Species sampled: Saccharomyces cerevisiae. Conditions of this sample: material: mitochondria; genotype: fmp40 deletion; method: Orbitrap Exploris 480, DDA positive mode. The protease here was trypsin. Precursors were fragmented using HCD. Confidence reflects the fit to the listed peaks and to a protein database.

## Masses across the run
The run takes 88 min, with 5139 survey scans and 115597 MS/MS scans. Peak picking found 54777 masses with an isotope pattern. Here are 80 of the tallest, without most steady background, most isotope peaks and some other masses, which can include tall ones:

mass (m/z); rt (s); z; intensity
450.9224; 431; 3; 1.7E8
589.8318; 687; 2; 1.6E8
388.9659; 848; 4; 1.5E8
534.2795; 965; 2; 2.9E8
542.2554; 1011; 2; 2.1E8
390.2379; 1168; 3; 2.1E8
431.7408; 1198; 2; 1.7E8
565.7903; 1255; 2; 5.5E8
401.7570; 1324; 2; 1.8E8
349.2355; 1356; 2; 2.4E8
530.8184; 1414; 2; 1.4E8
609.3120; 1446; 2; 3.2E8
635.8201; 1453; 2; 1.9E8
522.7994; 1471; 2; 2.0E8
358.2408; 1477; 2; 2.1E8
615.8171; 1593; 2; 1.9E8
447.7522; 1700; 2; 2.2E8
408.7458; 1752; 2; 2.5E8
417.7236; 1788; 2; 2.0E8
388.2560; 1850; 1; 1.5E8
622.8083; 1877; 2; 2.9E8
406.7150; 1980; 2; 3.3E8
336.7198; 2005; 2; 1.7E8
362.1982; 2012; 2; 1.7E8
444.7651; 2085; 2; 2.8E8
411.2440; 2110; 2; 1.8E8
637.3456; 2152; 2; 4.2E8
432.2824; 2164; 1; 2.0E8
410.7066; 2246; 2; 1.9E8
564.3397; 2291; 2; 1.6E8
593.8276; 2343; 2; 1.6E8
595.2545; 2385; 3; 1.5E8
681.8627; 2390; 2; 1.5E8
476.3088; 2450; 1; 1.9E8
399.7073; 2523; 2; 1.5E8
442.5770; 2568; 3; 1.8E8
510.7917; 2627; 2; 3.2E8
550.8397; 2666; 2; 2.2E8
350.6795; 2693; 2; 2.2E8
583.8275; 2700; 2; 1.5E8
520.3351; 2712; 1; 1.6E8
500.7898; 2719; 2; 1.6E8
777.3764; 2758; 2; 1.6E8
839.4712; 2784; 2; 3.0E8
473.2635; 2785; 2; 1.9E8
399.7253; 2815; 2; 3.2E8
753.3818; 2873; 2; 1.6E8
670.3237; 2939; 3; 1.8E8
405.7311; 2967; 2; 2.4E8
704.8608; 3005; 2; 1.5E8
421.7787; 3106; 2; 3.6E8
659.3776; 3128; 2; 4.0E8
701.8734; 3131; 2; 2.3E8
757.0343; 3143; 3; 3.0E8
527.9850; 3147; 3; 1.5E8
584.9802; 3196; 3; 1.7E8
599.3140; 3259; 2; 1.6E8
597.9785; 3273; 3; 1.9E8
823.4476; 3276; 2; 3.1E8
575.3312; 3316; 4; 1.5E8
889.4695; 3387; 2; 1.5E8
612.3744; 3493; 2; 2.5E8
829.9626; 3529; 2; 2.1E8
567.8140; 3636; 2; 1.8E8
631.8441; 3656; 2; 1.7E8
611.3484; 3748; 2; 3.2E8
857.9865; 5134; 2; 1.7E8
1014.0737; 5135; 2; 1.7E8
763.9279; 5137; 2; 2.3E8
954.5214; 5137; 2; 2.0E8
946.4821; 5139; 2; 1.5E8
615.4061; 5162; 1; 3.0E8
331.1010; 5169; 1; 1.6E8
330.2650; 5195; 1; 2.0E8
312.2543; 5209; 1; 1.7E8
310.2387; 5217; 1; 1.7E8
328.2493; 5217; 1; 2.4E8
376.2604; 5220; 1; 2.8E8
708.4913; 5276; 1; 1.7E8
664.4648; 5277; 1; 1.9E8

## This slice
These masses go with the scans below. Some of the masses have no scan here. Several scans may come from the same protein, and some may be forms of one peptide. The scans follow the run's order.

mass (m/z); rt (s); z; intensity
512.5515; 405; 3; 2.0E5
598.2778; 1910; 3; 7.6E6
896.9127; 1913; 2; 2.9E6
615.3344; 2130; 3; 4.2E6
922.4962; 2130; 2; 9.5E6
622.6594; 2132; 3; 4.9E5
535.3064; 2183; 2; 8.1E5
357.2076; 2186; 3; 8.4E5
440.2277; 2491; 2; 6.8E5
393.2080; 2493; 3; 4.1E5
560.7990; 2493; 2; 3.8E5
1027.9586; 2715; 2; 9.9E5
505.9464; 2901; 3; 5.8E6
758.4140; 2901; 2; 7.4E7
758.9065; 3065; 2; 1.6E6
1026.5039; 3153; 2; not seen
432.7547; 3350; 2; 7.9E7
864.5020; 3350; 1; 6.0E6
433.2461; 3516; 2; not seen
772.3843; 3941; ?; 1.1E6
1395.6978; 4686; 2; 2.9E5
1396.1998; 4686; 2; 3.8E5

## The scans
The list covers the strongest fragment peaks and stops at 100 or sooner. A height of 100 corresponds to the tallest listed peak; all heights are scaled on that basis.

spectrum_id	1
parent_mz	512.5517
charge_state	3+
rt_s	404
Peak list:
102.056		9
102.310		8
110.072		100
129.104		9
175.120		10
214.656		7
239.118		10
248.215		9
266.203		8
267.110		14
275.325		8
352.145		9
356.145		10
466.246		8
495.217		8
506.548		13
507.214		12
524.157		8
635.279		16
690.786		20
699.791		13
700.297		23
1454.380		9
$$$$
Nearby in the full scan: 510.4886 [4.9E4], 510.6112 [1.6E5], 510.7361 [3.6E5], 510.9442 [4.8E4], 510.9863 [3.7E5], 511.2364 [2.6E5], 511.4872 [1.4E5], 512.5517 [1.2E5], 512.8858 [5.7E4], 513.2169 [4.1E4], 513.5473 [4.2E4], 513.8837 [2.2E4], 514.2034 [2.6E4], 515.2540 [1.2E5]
Peak assignments: 102.06 imm(E); 110.07 imm(H); 175.12 y1; 239.12 a2; 267.11 b2; 466.25 y4; 506.55 precursor-H2O(3+); 507.21 y9(2+); 635.28 y12(2+); 690.79 y13-H2O(2+); 699.79 y13(2+); 700.30 b7-NH3
Top hit: HEQGAGHMAEGYAR + a sodium ion in place of a proton (+21.982 Da) (site open)
Posterior probability: 40%
Competing matches: none

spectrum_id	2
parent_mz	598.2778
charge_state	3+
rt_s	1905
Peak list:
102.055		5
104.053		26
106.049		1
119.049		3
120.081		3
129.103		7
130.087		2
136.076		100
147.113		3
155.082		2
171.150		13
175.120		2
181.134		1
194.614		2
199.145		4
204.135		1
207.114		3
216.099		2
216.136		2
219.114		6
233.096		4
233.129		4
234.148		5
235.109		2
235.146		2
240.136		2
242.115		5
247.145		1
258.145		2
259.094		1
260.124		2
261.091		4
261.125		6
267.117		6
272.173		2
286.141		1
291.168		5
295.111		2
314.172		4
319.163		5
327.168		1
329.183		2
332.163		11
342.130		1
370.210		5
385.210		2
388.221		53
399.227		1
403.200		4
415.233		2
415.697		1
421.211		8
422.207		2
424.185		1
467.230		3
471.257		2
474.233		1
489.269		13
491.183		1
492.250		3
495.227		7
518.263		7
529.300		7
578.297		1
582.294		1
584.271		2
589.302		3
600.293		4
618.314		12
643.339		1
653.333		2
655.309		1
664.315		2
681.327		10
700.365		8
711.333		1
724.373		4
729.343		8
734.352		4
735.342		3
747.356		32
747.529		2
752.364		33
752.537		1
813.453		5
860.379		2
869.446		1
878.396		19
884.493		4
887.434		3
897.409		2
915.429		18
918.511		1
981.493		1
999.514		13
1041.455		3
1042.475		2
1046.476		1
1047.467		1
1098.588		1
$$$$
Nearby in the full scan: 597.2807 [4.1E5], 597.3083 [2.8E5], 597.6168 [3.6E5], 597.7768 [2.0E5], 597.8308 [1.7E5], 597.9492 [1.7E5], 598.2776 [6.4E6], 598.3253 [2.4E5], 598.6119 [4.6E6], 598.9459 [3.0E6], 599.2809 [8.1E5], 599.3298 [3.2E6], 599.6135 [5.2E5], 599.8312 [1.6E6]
Peak assignments: 102.06 imm(E); 104.05 imm(M); 129.10 y1-H2O; 130.09 y1-NH3; 136.08 imm(Y); 147.11 y1; 155.08 internal PG; 194.61 y4(2+); 207.11 internal YA-CO; 216.14 y2-H2O; 233.10 internal ME-CO; 233.13 internal YP-CO; 234.15 y2; 235.11 internal YA; 240.14 b2-H2O; 242.12 internal PGS; 258.15 b2; 259.09 internal EE; 261.09 internal ME; 261.13 internal YP; 267.12 internal YM-CO; 291.17 y3; 295.11 internal YM; 332.16 b5-H2O(2+); 370.21 y4-H2O; 388.22 y4; 403.20 b3-H2O; 421.21 b3; 471.26 y5-H2O; 489.27 y5; 491.18 internal MEET; 495.23 internal YPYA; 518.26 b4; 618.31 y6; 653.33 a5; 681.33 b5; 724.37 a6; 729.34 y7-H2O; 734.35 b6-H2O; 735.34 b6-NH3; 747.36 y7; 752.36 b6; 860.38 y8-H2O; 878.40 y8; 887.43 a7; 897.41 b7-H2O; 915.43 b7; 1041.46 y9; 1046.48 b8
Top hit: KEYPYAYMEETPGSK
Posterior probability: 99%
Competing matches: none

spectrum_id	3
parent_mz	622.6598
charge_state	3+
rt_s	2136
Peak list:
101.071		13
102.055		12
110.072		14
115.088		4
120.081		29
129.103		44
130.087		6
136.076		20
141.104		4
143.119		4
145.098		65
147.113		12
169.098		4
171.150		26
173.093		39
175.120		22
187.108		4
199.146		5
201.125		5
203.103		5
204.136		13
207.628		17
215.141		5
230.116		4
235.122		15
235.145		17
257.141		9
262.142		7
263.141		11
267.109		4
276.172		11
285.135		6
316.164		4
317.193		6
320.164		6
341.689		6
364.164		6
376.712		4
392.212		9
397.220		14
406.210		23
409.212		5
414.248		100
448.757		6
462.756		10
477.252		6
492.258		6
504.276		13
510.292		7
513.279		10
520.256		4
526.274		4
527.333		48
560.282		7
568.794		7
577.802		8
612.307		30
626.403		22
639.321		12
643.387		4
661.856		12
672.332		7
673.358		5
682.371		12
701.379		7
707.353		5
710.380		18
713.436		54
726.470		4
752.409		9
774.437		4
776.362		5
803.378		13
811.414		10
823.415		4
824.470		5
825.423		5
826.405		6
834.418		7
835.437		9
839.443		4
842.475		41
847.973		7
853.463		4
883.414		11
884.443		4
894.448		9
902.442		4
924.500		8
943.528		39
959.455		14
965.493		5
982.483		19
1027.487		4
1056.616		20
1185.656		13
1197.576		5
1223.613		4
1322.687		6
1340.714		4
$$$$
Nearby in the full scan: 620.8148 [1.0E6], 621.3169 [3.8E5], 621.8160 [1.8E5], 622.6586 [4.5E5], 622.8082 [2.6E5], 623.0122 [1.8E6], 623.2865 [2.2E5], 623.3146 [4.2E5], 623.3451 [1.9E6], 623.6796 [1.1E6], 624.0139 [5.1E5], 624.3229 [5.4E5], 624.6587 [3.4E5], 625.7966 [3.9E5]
Peak assignments: no ion series assigned
Top hit: no reliable match

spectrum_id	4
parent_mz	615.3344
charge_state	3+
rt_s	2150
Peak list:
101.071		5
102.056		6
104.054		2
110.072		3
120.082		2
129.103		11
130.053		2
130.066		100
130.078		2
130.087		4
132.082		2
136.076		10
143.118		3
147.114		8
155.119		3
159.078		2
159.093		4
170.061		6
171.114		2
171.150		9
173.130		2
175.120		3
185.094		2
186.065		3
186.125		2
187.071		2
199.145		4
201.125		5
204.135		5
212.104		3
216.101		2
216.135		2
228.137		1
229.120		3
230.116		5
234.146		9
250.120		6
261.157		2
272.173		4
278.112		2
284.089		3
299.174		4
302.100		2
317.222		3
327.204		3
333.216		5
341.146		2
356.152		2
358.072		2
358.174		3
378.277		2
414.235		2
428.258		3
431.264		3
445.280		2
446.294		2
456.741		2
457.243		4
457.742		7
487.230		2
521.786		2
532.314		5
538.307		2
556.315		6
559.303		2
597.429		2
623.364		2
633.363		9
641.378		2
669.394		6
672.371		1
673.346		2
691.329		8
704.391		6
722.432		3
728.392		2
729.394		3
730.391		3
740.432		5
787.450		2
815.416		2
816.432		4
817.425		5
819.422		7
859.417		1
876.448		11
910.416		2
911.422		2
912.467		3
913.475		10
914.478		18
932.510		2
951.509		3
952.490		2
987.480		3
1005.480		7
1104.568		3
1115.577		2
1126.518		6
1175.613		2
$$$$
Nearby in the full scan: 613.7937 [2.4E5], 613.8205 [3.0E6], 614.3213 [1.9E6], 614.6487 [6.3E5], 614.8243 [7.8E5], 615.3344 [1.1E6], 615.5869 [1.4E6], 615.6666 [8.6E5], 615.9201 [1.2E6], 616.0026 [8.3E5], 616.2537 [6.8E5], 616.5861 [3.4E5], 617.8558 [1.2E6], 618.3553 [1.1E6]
Peak assignments: 101.07 imm(Q); 102.06 imm(E); 129.10 y1-H2O; 130.09 y1-NH3; 147.11 y1; 171.15 a2; 186.13 y2-H2O; 199.15 b2; 204.14 y2; 216.14 y4(2+); 284.09 internal EGD-H2O; 302.10 internal EGD; 317.22 y3; 327.20 b3; 358.17 internal QTQ; 414.24 y4-NH3; 428.26 b4; 431.26 y4; 457.24 internal VQTQ; 532.31 y5; 538.31 b5-H2O; 556.32 b5; 633.36 y6; 669.39 b6; 704.39 y7; 722.43 b7-H2O; 740.43 b7; 819.42 y8; 859.42 y9-NH3; 876.45 y9; 951.51 b9-NH3; 987.48 y10-H2O; 1005.48 y10; 1104.57 y11; 1175.61 y12
Top hit: VVQTQIAVEGDATTNLGK
Posterior probability: 99%
Competing matches: none

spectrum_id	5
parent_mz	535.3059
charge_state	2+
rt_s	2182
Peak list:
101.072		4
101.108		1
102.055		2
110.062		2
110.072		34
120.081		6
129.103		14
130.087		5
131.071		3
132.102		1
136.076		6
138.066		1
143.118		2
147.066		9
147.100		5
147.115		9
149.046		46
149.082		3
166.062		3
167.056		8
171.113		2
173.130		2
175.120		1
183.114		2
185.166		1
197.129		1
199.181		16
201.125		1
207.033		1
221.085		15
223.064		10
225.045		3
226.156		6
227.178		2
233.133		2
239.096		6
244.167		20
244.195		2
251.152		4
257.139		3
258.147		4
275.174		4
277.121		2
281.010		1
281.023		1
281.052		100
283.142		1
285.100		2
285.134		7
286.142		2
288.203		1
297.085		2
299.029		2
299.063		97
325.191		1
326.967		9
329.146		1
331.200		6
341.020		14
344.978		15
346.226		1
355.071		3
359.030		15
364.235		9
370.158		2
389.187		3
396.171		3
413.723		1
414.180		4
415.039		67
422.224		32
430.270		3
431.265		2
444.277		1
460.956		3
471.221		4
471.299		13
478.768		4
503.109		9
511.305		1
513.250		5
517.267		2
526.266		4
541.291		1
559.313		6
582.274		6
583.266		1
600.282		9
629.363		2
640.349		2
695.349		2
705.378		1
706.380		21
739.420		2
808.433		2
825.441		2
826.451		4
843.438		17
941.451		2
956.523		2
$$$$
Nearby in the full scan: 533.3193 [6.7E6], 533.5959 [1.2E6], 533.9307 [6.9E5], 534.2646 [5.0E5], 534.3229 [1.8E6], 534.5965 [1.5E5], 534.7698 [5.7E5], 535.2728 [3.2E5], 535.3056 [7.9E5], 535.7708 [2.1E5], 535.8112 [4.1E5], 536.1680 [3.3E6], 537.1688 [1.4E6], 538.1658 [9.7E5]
Peak assignments: 101.11 imm(K); 102.06 imm(E); 110.07 imm(H); 120.08 imm(F); 129.10 y1-H2O; 130.09 y1-NH3; 147.12 y1; 199.18 a2; 226.16 y2-H2O; 227.18 b2; 244.17 y2; 331.20 y3; 346.23 b3-H2O; 364.24 b3; 396.17 internal HFE-H2O; 413.72 b7(2+); 414.18 internal HFE; 422.22 y7(2+); 430.27 y4; 478.77 y8(2+); 511.31 b4; 513.25 internal HFEV; 559.31 y5; 640.35 b5; 706.38 y6; 739.42 b6; 808.43 b7-H2O; 825.44 y7-H2O; 826.45 b7; 843.44 y7; 956.52 y8
Top hit: IIHFEVSPK
Posterior probability: 99%
Competing matches: none

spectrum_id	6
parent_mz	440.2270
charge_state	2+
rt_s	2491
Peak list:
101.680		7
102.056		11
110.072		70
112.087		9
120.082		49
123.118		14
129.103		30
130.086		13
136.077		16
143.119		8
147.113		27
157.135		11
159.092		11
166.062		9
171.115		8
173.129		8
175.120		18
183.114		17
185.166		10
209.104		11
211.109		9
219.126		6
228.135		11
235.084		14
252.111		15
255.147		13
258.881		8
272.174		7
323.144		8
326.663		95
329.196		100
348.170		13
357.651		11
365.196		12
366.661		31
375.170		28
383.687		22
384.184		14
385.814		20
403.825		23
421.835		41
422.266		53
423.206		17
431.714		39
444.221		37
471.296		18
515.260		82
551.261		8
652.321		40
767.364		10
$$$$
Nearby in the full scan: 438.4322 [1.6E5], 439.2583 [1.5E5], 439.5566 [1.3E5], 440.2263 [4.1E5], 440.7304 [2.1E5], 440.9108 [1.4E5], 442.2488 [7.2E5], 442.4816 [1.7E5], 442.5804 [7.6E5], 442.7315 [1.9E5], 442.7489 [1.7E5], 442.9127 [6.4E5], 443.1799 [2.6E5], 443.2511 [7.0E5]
Peak assignments: 110.07 imm(H); 112.09 imm(R-NH3); 175.12 y1; 209.10 internal HA; 211.11 b2-NH3; 228.14 b2; 252.11 internal NH; 255.15 y2-NH3; 272.17 y2; 326.66 y6(2+); 329.20 y3; 348.17 b3-NH3; 365.20 b3; 375.17 y7-NH3(2+); 383.69 y7(2+); 431.71 precursor-NH3(2+); 444.22 y4; 515.26 y5; 551.26 b5; 652.32 y6
Top hit: LNHADGPR
Posterior probability: 99%
Competing matches: none

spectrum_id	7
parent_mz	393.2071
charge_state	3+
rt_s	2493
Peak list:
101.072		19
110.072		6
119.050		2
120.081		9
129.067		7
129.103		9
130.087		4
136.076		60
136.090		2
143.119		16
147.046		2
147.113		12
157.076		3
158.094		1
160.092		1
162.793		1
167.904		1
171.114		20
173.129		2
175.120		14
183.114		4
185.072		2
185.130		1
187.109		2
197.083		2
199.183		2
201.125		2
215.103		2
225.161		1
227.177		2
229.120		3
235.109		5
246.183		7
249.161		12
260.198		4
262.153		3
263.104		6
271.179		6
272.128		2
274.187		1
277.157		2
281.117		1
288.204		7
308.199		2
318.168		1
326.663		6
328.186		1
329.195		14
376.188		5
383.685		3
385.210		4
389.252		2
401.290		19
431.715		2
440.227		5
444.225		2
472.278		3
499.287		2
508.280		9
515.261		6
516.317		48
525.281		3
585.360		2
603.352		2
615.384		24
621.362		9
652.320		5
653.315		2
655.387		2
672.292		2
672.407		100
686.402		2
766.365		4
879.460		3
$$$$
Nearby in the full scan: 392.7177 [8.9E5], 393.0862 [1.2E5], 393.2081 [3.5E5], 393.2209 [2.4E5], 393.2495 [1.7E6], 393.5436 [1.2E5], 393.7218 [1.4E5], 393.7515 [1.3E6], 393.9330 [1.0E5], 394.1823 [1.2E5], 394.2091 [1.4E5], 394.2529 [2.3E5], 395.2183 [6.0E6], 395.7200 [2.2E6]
Against scan 6, the neutral mass is about 298.16 Da heavier. The two peak together, so the shorter may have broken off the longer in the ion source. Shared peaks include that scan's y1, y3, y4, y5, y6, y6(2+) and y7(2+).
Peak assignments: 101.07 a2; 110.07 imm(H); 129.07 b2; 158.09 a3; 175.12 y1; 326.66 y6(2+); 329.20 y3; 383.69 y7(2+); 431.72 y8-NH3(2+); 440.23 y8(2+); 444.23 y4; 515.26 y5; 525.28 y10(2+); 652.32 y6; 766.37 y7
Top hit: GAGILNHADGPR
Posterior probability: 99%
Competing matches: none

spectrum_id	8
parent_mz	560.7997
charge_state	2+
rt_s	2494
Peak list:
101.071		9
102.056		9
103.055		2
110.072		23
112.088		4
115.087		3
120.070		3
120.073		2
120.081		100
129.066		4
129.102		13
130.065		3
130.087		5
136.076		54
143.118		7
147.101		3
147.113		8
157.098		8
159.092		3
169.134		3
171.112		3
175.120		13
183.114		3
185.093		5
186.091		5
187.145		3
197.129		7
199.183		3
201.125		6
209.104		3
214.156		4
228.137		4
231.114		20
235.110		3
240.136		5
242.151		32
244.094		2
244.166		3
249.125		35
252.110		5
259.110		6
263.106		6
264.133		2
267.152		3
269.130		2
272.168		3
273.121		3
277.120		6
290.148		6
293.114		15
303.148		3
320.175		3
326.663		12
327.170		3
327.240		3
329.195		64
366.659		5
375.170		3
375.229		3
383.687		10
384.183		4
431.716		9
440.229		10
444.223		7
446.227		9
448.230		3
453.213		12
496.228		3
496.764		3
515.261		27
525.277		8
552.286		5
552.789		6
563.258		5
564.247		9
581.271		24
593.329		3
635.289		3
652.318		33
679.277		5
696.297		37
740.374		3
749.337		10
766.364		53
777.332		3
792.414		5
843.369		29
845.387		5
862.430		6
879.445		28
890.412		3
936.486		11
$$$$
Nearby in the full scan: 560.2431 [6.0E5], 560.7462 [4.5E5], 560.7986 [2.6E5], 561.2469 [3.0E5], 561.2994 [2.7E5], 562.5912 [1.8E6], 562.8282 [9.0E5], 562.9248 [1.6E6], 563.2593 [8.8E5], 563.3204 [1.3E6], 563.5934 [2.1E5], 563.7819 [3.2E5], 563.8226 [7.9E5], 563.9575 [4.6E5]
Against scan 7, the neutral mass is about 57.01 Da lighter. The two peak together, so the shorter may have broken off the longer in the ion source. Recurring here: scan 7's y4, y5, y6, y6(2+), y7, y7(2+), y8(2+) and y10(2+).
Peak assignments: 101.07 a2; 110.07 imm(H); 112.09 imm(R-NH3); 129.07 b2; 143.12 internal GI-CO; 171.11 internal GI; 175.12 y1; 209.10 internal HA; 214.16 a3; 228.14 internal LN; 242.15 b3; 244.09 internal ADG; 249.13 y5-H2O(2+); 252.11 internal NH; 272.17 y2; 326.66 y6(2+); 329.20 y3; 375.17 y7-NH3(2+); 383.69 y7(2+); 431.72 y8-NH3(2+); 440.23 y8(2+); 444.22 y4; 496.76 y9(2+); 515.26 y5; 525.28 y10(2+); 552.29 precursor-NH3(2+); 552.79 precursor-NH3(2+) 13C; 635.29 y6-NH3; 652.32 y6; 749.34 y7-NH3; 766.36 y7; 792.41 b8; 862.43 y8-NH3; 879.45 y8
Top hit: AGILNHADGPR
Posterior probability: 99%
Competing matches: none

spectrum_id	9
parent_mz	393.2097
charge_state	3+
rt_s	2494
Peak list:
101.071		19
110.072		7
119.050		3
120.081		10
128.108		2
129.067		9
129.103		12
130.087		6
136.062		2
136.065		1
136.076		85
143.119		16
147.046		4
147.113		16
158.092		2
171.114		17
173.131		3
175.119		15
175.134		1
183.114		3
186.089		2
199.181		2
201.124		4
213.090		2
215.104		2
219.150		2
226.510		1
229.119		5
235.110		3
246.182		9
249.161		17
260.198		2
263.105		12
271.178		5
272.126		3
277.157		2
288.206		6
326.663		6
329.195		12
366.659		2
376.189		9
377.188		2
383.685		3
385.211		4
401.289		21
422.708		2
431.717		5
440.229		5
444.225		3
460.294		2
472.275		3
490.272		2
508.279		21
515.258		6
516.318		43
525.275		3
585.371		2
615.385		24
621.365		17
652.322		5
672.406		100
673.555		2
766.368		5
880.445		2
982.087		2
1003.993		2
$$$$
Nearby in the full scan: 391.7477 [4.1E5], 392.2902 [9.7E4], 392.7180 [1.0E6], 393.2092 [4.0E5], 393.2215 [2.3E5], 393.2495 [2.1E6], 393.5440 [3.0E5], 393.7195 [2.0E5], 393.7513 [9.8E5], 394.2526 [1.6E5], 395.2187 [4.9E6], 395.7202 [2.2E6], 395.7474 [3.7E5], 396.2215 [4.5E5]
Same precursor as scan 7 and at about the same time. Shared peaks include scan 7's y4, y5, y6, y6(2+), y7, y7(2+), y8(2+) and y10(2+).
Peak assignments: 101.07 a2; 110.07 imm(H); 129.07 b2; 158.09 a3; 175.12 y1; 186.09 b3; 326.66 y6(2+); 329.20 y3; 383.69 y7(2+); 431.72 y8-NH3(2+); 440.23 y8(2+); 444.23 y4; 515.26 y5; 525.28 y10(2+); 652.32 y6; 766.37 y7
Top hit: GAGILNHADGPR
Posterior probability: 99%
Competing matches: none

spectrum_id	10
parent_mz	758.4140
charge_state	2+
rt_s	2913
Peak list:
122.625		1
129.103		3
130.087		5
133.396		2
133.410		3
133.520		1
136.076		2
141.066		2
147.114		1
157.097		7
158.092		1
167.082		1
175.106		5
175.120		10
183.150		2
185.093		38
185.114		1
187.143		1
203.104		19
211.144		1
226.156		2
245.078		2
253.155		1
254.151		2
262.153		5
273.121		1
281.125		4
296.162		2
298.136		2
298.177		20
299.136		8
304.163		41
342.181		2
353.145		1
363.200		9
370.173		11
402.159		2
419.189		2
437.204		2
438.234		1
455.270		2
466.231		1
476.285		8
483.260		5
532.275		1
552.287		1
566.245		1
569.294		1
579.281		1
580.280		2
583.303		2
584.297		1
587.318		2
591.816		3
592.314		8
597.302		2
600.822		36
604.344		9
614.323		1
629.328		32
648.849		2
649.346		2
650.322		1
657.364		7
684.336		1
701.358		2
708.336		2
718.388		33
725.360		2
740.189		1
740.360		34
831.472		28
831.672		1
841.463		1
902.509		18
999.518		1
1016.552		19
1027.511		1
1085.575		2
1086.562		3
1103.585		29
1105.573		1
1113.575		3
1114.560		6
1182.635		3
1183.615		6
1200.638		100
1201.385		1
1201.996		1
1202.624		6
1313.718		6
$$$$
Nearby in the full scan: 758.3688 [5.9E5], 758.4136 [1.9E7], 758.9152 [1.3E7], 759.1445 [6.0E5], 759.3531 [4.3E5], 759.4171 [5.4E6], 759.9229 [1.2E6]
Peak assignments: 158.09 y1-NH3; 175.11 a2; 175.12 y1; 183.15 internal LP-CO; 185.09 b2-H2O; 203.10 b2; 211.14 internal LP; 262.15 y2; 273.12 internal SNA; 281.13 internal PSN-H2O; 298.18 b3-H2O; 299.14 internal PSN; 363.20 y3; 370.17 internal PSNA; 476.29 y4; 483.26 internal PSNAL; 587.32 y5-NH3; 591.82 y11-H2O(2+); 592.31 y11-NH3(2+); 597.30 internal PSNALN; 600.82 y11(2+); 604.34 y5; 614.32 b6; 648.85 y12-NH3(2+); 649.35 y12-NH3(2+) 13C; 657.36 y12(2+); 701.36 y6-NH3; 718.39 y6; 831.47 y7; 902.51 y8; 999.52 y9-NH3; 1016.55 y9; 1085.58 y10-H2O; 1086.56 y10-NH3; 1103.59 y10; 1182.64 y11-H2O; 1183.62 y11-NH3; 1200.64 y11; 1313.72 y12
Top hit: TTLPSNALNQLTSR
Posterior probability: 99%
Competing matches: none

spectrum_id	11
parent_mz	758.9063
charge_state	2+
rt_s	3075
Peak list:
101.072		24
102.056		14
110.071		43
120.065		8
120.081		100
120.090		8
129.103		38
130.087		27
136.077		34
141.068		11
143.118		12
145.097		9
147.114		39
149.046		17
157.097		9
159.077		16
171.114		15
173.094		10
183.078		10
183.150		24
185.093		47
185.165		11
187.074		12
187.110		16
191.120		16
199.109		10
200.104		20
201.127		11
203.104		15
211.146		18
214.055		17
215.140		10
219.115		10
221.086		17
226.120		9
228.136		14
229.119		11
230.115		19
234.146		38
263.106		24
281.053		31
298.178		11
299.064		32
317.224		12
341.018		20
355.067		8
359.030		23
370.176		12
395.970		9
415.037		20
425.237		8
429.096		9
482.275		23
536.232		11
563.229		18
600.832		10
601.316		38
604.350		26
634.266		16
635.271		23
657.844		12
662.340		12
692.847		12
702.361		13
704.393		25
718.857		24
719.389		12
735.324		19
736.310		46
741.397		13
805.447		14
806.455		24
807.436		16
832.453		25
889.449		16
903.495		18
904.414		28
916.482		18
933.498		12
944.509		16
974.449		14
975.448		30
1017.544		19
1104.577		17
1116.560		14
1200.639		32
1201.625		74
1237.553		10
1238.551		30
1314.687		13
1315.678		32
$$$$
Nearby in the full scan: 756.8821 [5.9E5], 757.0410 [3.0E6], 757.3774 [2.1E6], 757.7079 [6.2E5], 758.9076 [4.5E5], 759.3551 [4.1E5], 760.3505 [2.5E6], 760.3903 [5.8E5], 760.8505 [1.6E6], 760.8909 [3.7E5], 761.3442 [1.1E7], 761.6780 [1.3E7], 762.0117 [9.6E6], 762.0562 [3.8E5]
Compared with scan 10, this peptide measures about 0.98 Da heavier. Recurring here: that scan's b2 and y5. Moved by the same mass: that scan's y7 to 832.45, y8 to 903.50, y9 to 1017.54, y10 to 1104.58, y11 to 1201.63.
Peak assignments: 101.07 imm(Q); 185.09 b2-H2O; 203.10 b2; 298.18 b3-H2O; 601.32 y11(2+); 604.35 y5; 657.84 y12(2+); 832.45 y7; 903.50 y8; 1017.54 y9; 1104.58 y10; 1201.63 y11; 1314.69 y12
Top hit: TTLPSNALN[Deamidated]QLTSR
Posterior probability: 95%
Competing matches: none

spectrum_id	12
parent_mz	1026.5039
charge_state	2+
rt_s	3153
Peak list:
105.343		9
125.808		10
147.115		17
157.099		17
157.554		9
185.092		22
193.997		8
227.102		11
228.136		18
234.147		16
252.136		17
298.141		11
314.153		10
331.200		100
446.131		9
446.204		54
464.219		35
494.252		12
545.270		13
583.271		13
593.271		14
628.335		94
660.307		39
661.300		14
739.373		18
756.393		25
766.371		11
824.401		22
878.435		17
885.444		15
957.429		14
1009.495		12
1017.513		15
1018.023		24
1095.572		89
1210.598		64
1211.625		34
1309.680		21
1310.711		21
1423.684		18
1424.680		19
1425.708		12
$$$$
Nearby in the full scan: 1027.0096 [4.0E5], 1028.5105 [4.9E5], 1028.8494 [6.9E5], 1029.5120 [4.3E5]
Peak assignments: 147.12 y1; 157.10 internal PS-CO; 185.09 internal PS; 227.10 b2; 234.15 y2; 298.14 b3; 331.20 y3; 446.20 internal PSFN; 464.22 b5-H2O; 628.34 y6; 660.31 internal PSFNVD; 739.37 y7-NH3; 756.39 y7; 824.40 b8-H2O; 885.44 y8; 957.43 b9; 1017.51 precursor-H2O(2+); 1018.02 precursor-H2O(2+) 13C; 1095.57 y10; 1210.60 y11; 1309.68 y12; 1424.68 b13
Top hit: EPAPSFNVDPLEQPAEPSK
Posterior probability: 99%
Competing matches: none

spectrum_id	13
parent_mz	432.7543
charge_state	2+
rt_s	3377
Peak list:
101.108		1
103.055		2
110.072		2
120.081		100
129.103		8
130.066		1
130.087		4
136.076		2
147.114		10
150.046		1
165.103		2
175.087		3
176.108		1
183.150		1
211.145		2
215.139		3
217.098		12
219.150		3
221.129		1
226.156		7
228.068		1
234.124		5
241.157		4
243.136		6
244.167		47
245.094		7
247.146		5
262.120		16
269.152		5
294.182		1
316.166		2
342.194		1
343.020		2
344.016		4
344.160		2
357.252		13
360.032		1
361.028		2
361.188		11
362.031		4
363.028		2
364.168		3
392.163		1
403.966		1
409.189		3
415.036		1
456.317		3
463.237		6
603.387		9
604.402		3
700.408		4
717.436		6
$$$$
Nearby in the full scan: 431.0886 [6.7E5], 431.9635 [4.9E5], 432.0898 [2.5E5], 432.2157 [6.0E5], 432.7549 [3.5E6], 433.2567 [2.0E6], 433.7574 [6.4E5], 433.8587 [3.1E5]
Peak assignments: 101.11 imm(K); 120.08 imm(F); 129.10 y1-H2O; 130.09 y1-NH3; 147.11 y1; 183.15 internal LP-CO; 211.15 internal LP; 219.15 internal FV-CO; 226.16 y2-H2O; 234.12 a2; 244.17 y2; 245.09 b2-NH3; 247.15 internal FV; 262.12 b2; 357.25 y3; 361.19 internal NFV; 392.16 b3-NH3; 409.19 b3; 456.32 y4; 603.39 y5; 700.41 y6-NH3; 717.44 y6
Top hit: FNFVLPK
Posterior probability: 99%
Competing matches: none

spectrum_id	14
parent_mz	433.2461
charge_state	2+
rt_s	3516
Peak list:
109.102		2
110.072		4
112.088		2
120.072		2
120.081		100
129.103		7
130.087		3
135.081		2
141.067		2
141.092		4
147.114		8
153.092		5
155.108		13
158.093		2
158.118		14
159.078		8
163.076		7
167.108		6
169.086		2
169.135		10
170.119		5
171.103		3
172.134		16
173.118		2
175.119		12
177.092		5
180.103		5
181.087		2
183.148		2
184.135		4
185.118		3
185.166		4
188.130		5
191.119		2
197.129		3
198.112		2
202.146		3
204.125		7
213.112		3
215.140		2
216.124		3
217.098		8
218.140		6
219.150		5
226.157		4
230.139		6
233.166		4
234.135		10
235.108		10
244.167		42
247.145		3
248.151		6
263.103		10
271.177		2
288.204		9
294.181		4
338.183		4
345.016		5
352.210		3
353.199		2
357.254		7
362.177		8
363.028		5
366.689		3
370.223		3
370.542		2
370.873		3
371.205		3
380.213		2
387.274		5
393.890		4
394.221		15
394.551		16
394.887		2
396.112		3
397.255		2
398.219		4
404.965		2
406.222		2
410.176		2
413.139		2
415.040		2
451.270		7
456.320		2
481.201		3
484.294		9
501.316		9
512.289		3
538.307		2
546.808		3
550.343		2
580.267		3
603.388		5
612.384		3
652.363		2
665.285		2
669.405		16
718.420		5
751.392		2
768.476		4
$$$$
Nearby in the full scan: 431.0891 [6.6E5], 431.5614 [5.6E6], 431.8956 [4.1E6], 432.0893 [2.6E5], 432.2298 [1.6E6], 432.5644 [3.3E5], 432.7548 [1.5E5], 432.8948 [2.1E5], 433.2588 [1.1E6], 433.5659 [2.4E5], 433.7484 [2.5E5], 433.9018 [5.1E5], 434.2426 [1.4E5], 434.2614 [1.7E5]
Against scan 13, this peptide measures about 0.98 Da heavier. Recurring here: scan 13's y1, y2, y3, y4 and y5. Shifted by that mass: that scan's b2 to 263.10, b3 to 410.18, y6 to 718.42.
Peak assignments: 120.08 imm(F); 129.10 y1-H2O; 130.09 y1-NH3; 147.11 y1; 226.16 y2-H2O; 235.11 a2; 244.17 y2; 263.10 b2; 357.25 y3; 410.18 b3; 456.32 y4; 603.39 y5; 718.42 y6
Top hit: FN[Deamidated]FVLPK
Posterior probability: 99%
Competing matches: none

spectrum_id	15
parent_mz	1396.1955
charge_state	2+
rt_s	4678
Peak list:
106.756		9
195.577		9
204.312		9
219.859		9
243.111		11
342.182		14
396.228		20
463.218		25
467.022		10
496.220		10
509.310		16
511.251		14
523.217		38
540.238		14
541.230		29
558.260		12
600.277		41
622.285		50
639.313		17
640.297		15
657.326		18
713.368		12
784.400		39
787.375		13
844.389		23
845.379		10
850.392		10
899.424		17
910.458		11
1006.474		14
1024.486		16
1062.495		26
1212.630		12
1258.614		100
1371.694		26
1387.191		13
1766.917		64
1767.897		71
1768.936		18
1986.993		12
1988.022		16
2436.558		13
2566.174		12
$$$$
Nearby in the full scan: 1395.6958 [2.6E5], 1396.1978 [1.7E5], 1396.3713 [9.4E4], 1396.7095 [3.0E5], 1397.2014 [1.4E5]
Peak assignments: 243.11 b2; 342.18 b3; 396.23 internal PGGAI; 463.22 y4; 509.31 internal PGGAIL; 540.24 b5-H2O; 541.23 b5-NH3; 558.26 b5; 600.28 y5; 639.31 b6-H2O; 640.30 b6-NH3; 657.33 b6; 713.37 y6; 784.40 y7; 787.38 b7-NH3; 844.39 b8-NH3; 899.42 y8; 1006.47 b9-H2O; 1024.49 b9; 1062.50 y9; 1258.61 y11; 1371.69 y12; 1387.19 precursor-NH3(2+); 1766.92 y17; 1986.99 y19
Top hit: QNVDTVFGYPGGAILPVYDAIHNSDK selected as M+1
Posterior probability: 99%
Competing matches: none

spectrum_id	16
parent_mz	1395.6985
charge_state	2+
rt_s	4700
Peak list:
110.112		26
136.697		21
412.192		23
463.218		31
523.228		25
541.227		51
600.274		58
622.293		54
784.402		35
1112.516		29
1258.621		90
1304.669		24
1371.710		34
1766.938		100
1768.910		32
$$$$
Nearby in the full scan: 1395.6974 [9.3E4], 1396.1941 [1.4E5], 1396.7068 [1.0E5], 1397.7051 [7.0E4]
Peak assignments: 463.22 y4; 541.23 b5-NH3; 600.27 y5; 784.40 y7; 1258.62 y11; 1371.71 y12; 1766.94 y17
Top hit: QNVDTVFGYPGGAILPVYDAIHNSDK
Posterior probability: 60%
Competing matches: none

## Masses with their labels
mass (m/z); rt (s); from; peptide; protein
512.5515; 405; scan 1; HEQGAGHMAEGYAR plus a sodium ion in place of a proton (+21.982 Da), site not determined (only a guess); ILV2, if the peptide is right
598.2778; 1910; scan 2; KEYPYAYMEETPGSK; ILV2
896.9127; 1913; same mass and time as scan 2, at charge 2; KEYPYAYMEETPGSK; ILV2
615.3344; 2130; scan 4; VVQTQIAVEGDATTNLGK; ILV2
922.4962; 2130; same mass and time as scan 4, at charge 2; VVQTQIAVEGDATTNLGK; ILV2
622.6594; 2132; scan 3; not assigned; -
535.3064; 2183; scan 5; IIHFEVSPK; ILV2
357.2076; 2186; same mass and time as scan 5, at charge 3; IIHFEVSPK; ILV2
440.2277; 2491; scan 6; LNHADGPR; ILV2
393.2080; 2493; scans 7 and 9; GAGILNHADGPR; ILV2
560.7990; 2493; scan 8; AGILNHADGPR; ILV2
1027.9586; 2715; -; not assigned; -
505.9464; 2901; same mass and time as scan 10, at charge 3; TTLPSNALNQLTSR; ILV2
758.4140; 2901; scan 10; TTLPSNALNQLTSR; ILV2
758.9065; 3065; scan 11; TTLPSNALN[Deamidated]QLTSR; ILV2
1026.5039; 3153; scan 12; EPAPSFNVDPLEQPAEPSK; ILV2
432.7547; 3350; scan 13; FNFVLPK; ILV2
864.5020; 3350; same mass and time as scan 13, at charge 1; FNFVLPK; ILV2
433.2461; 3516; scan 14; FN[Deamidated]FVLPK; ILV2
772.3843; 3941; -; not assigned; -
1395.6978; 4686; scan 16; QNVDTVFGYPGGAILPVYDAIHNSDK (uncertain); ILV2, if the peptide is right
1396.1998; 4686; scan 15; QNVDTVFGYPGGAILPVYDAIHNSDK selected as M+1; ILV2

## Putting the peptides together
- Scans 2, 4, 5, 6, 7, 8, 9, 10, 11, 12, 13, 14 and 15: 10 peptides of Acetolactate synthase catalytic subunit, mitochondrial (ILV2, P07342). These scans cover residues 56-74, 105-137, 266-279, 307-318, 403-411, 416-433 and 456-470 of its 687 residues. Scans 1 and 16 may belong here too.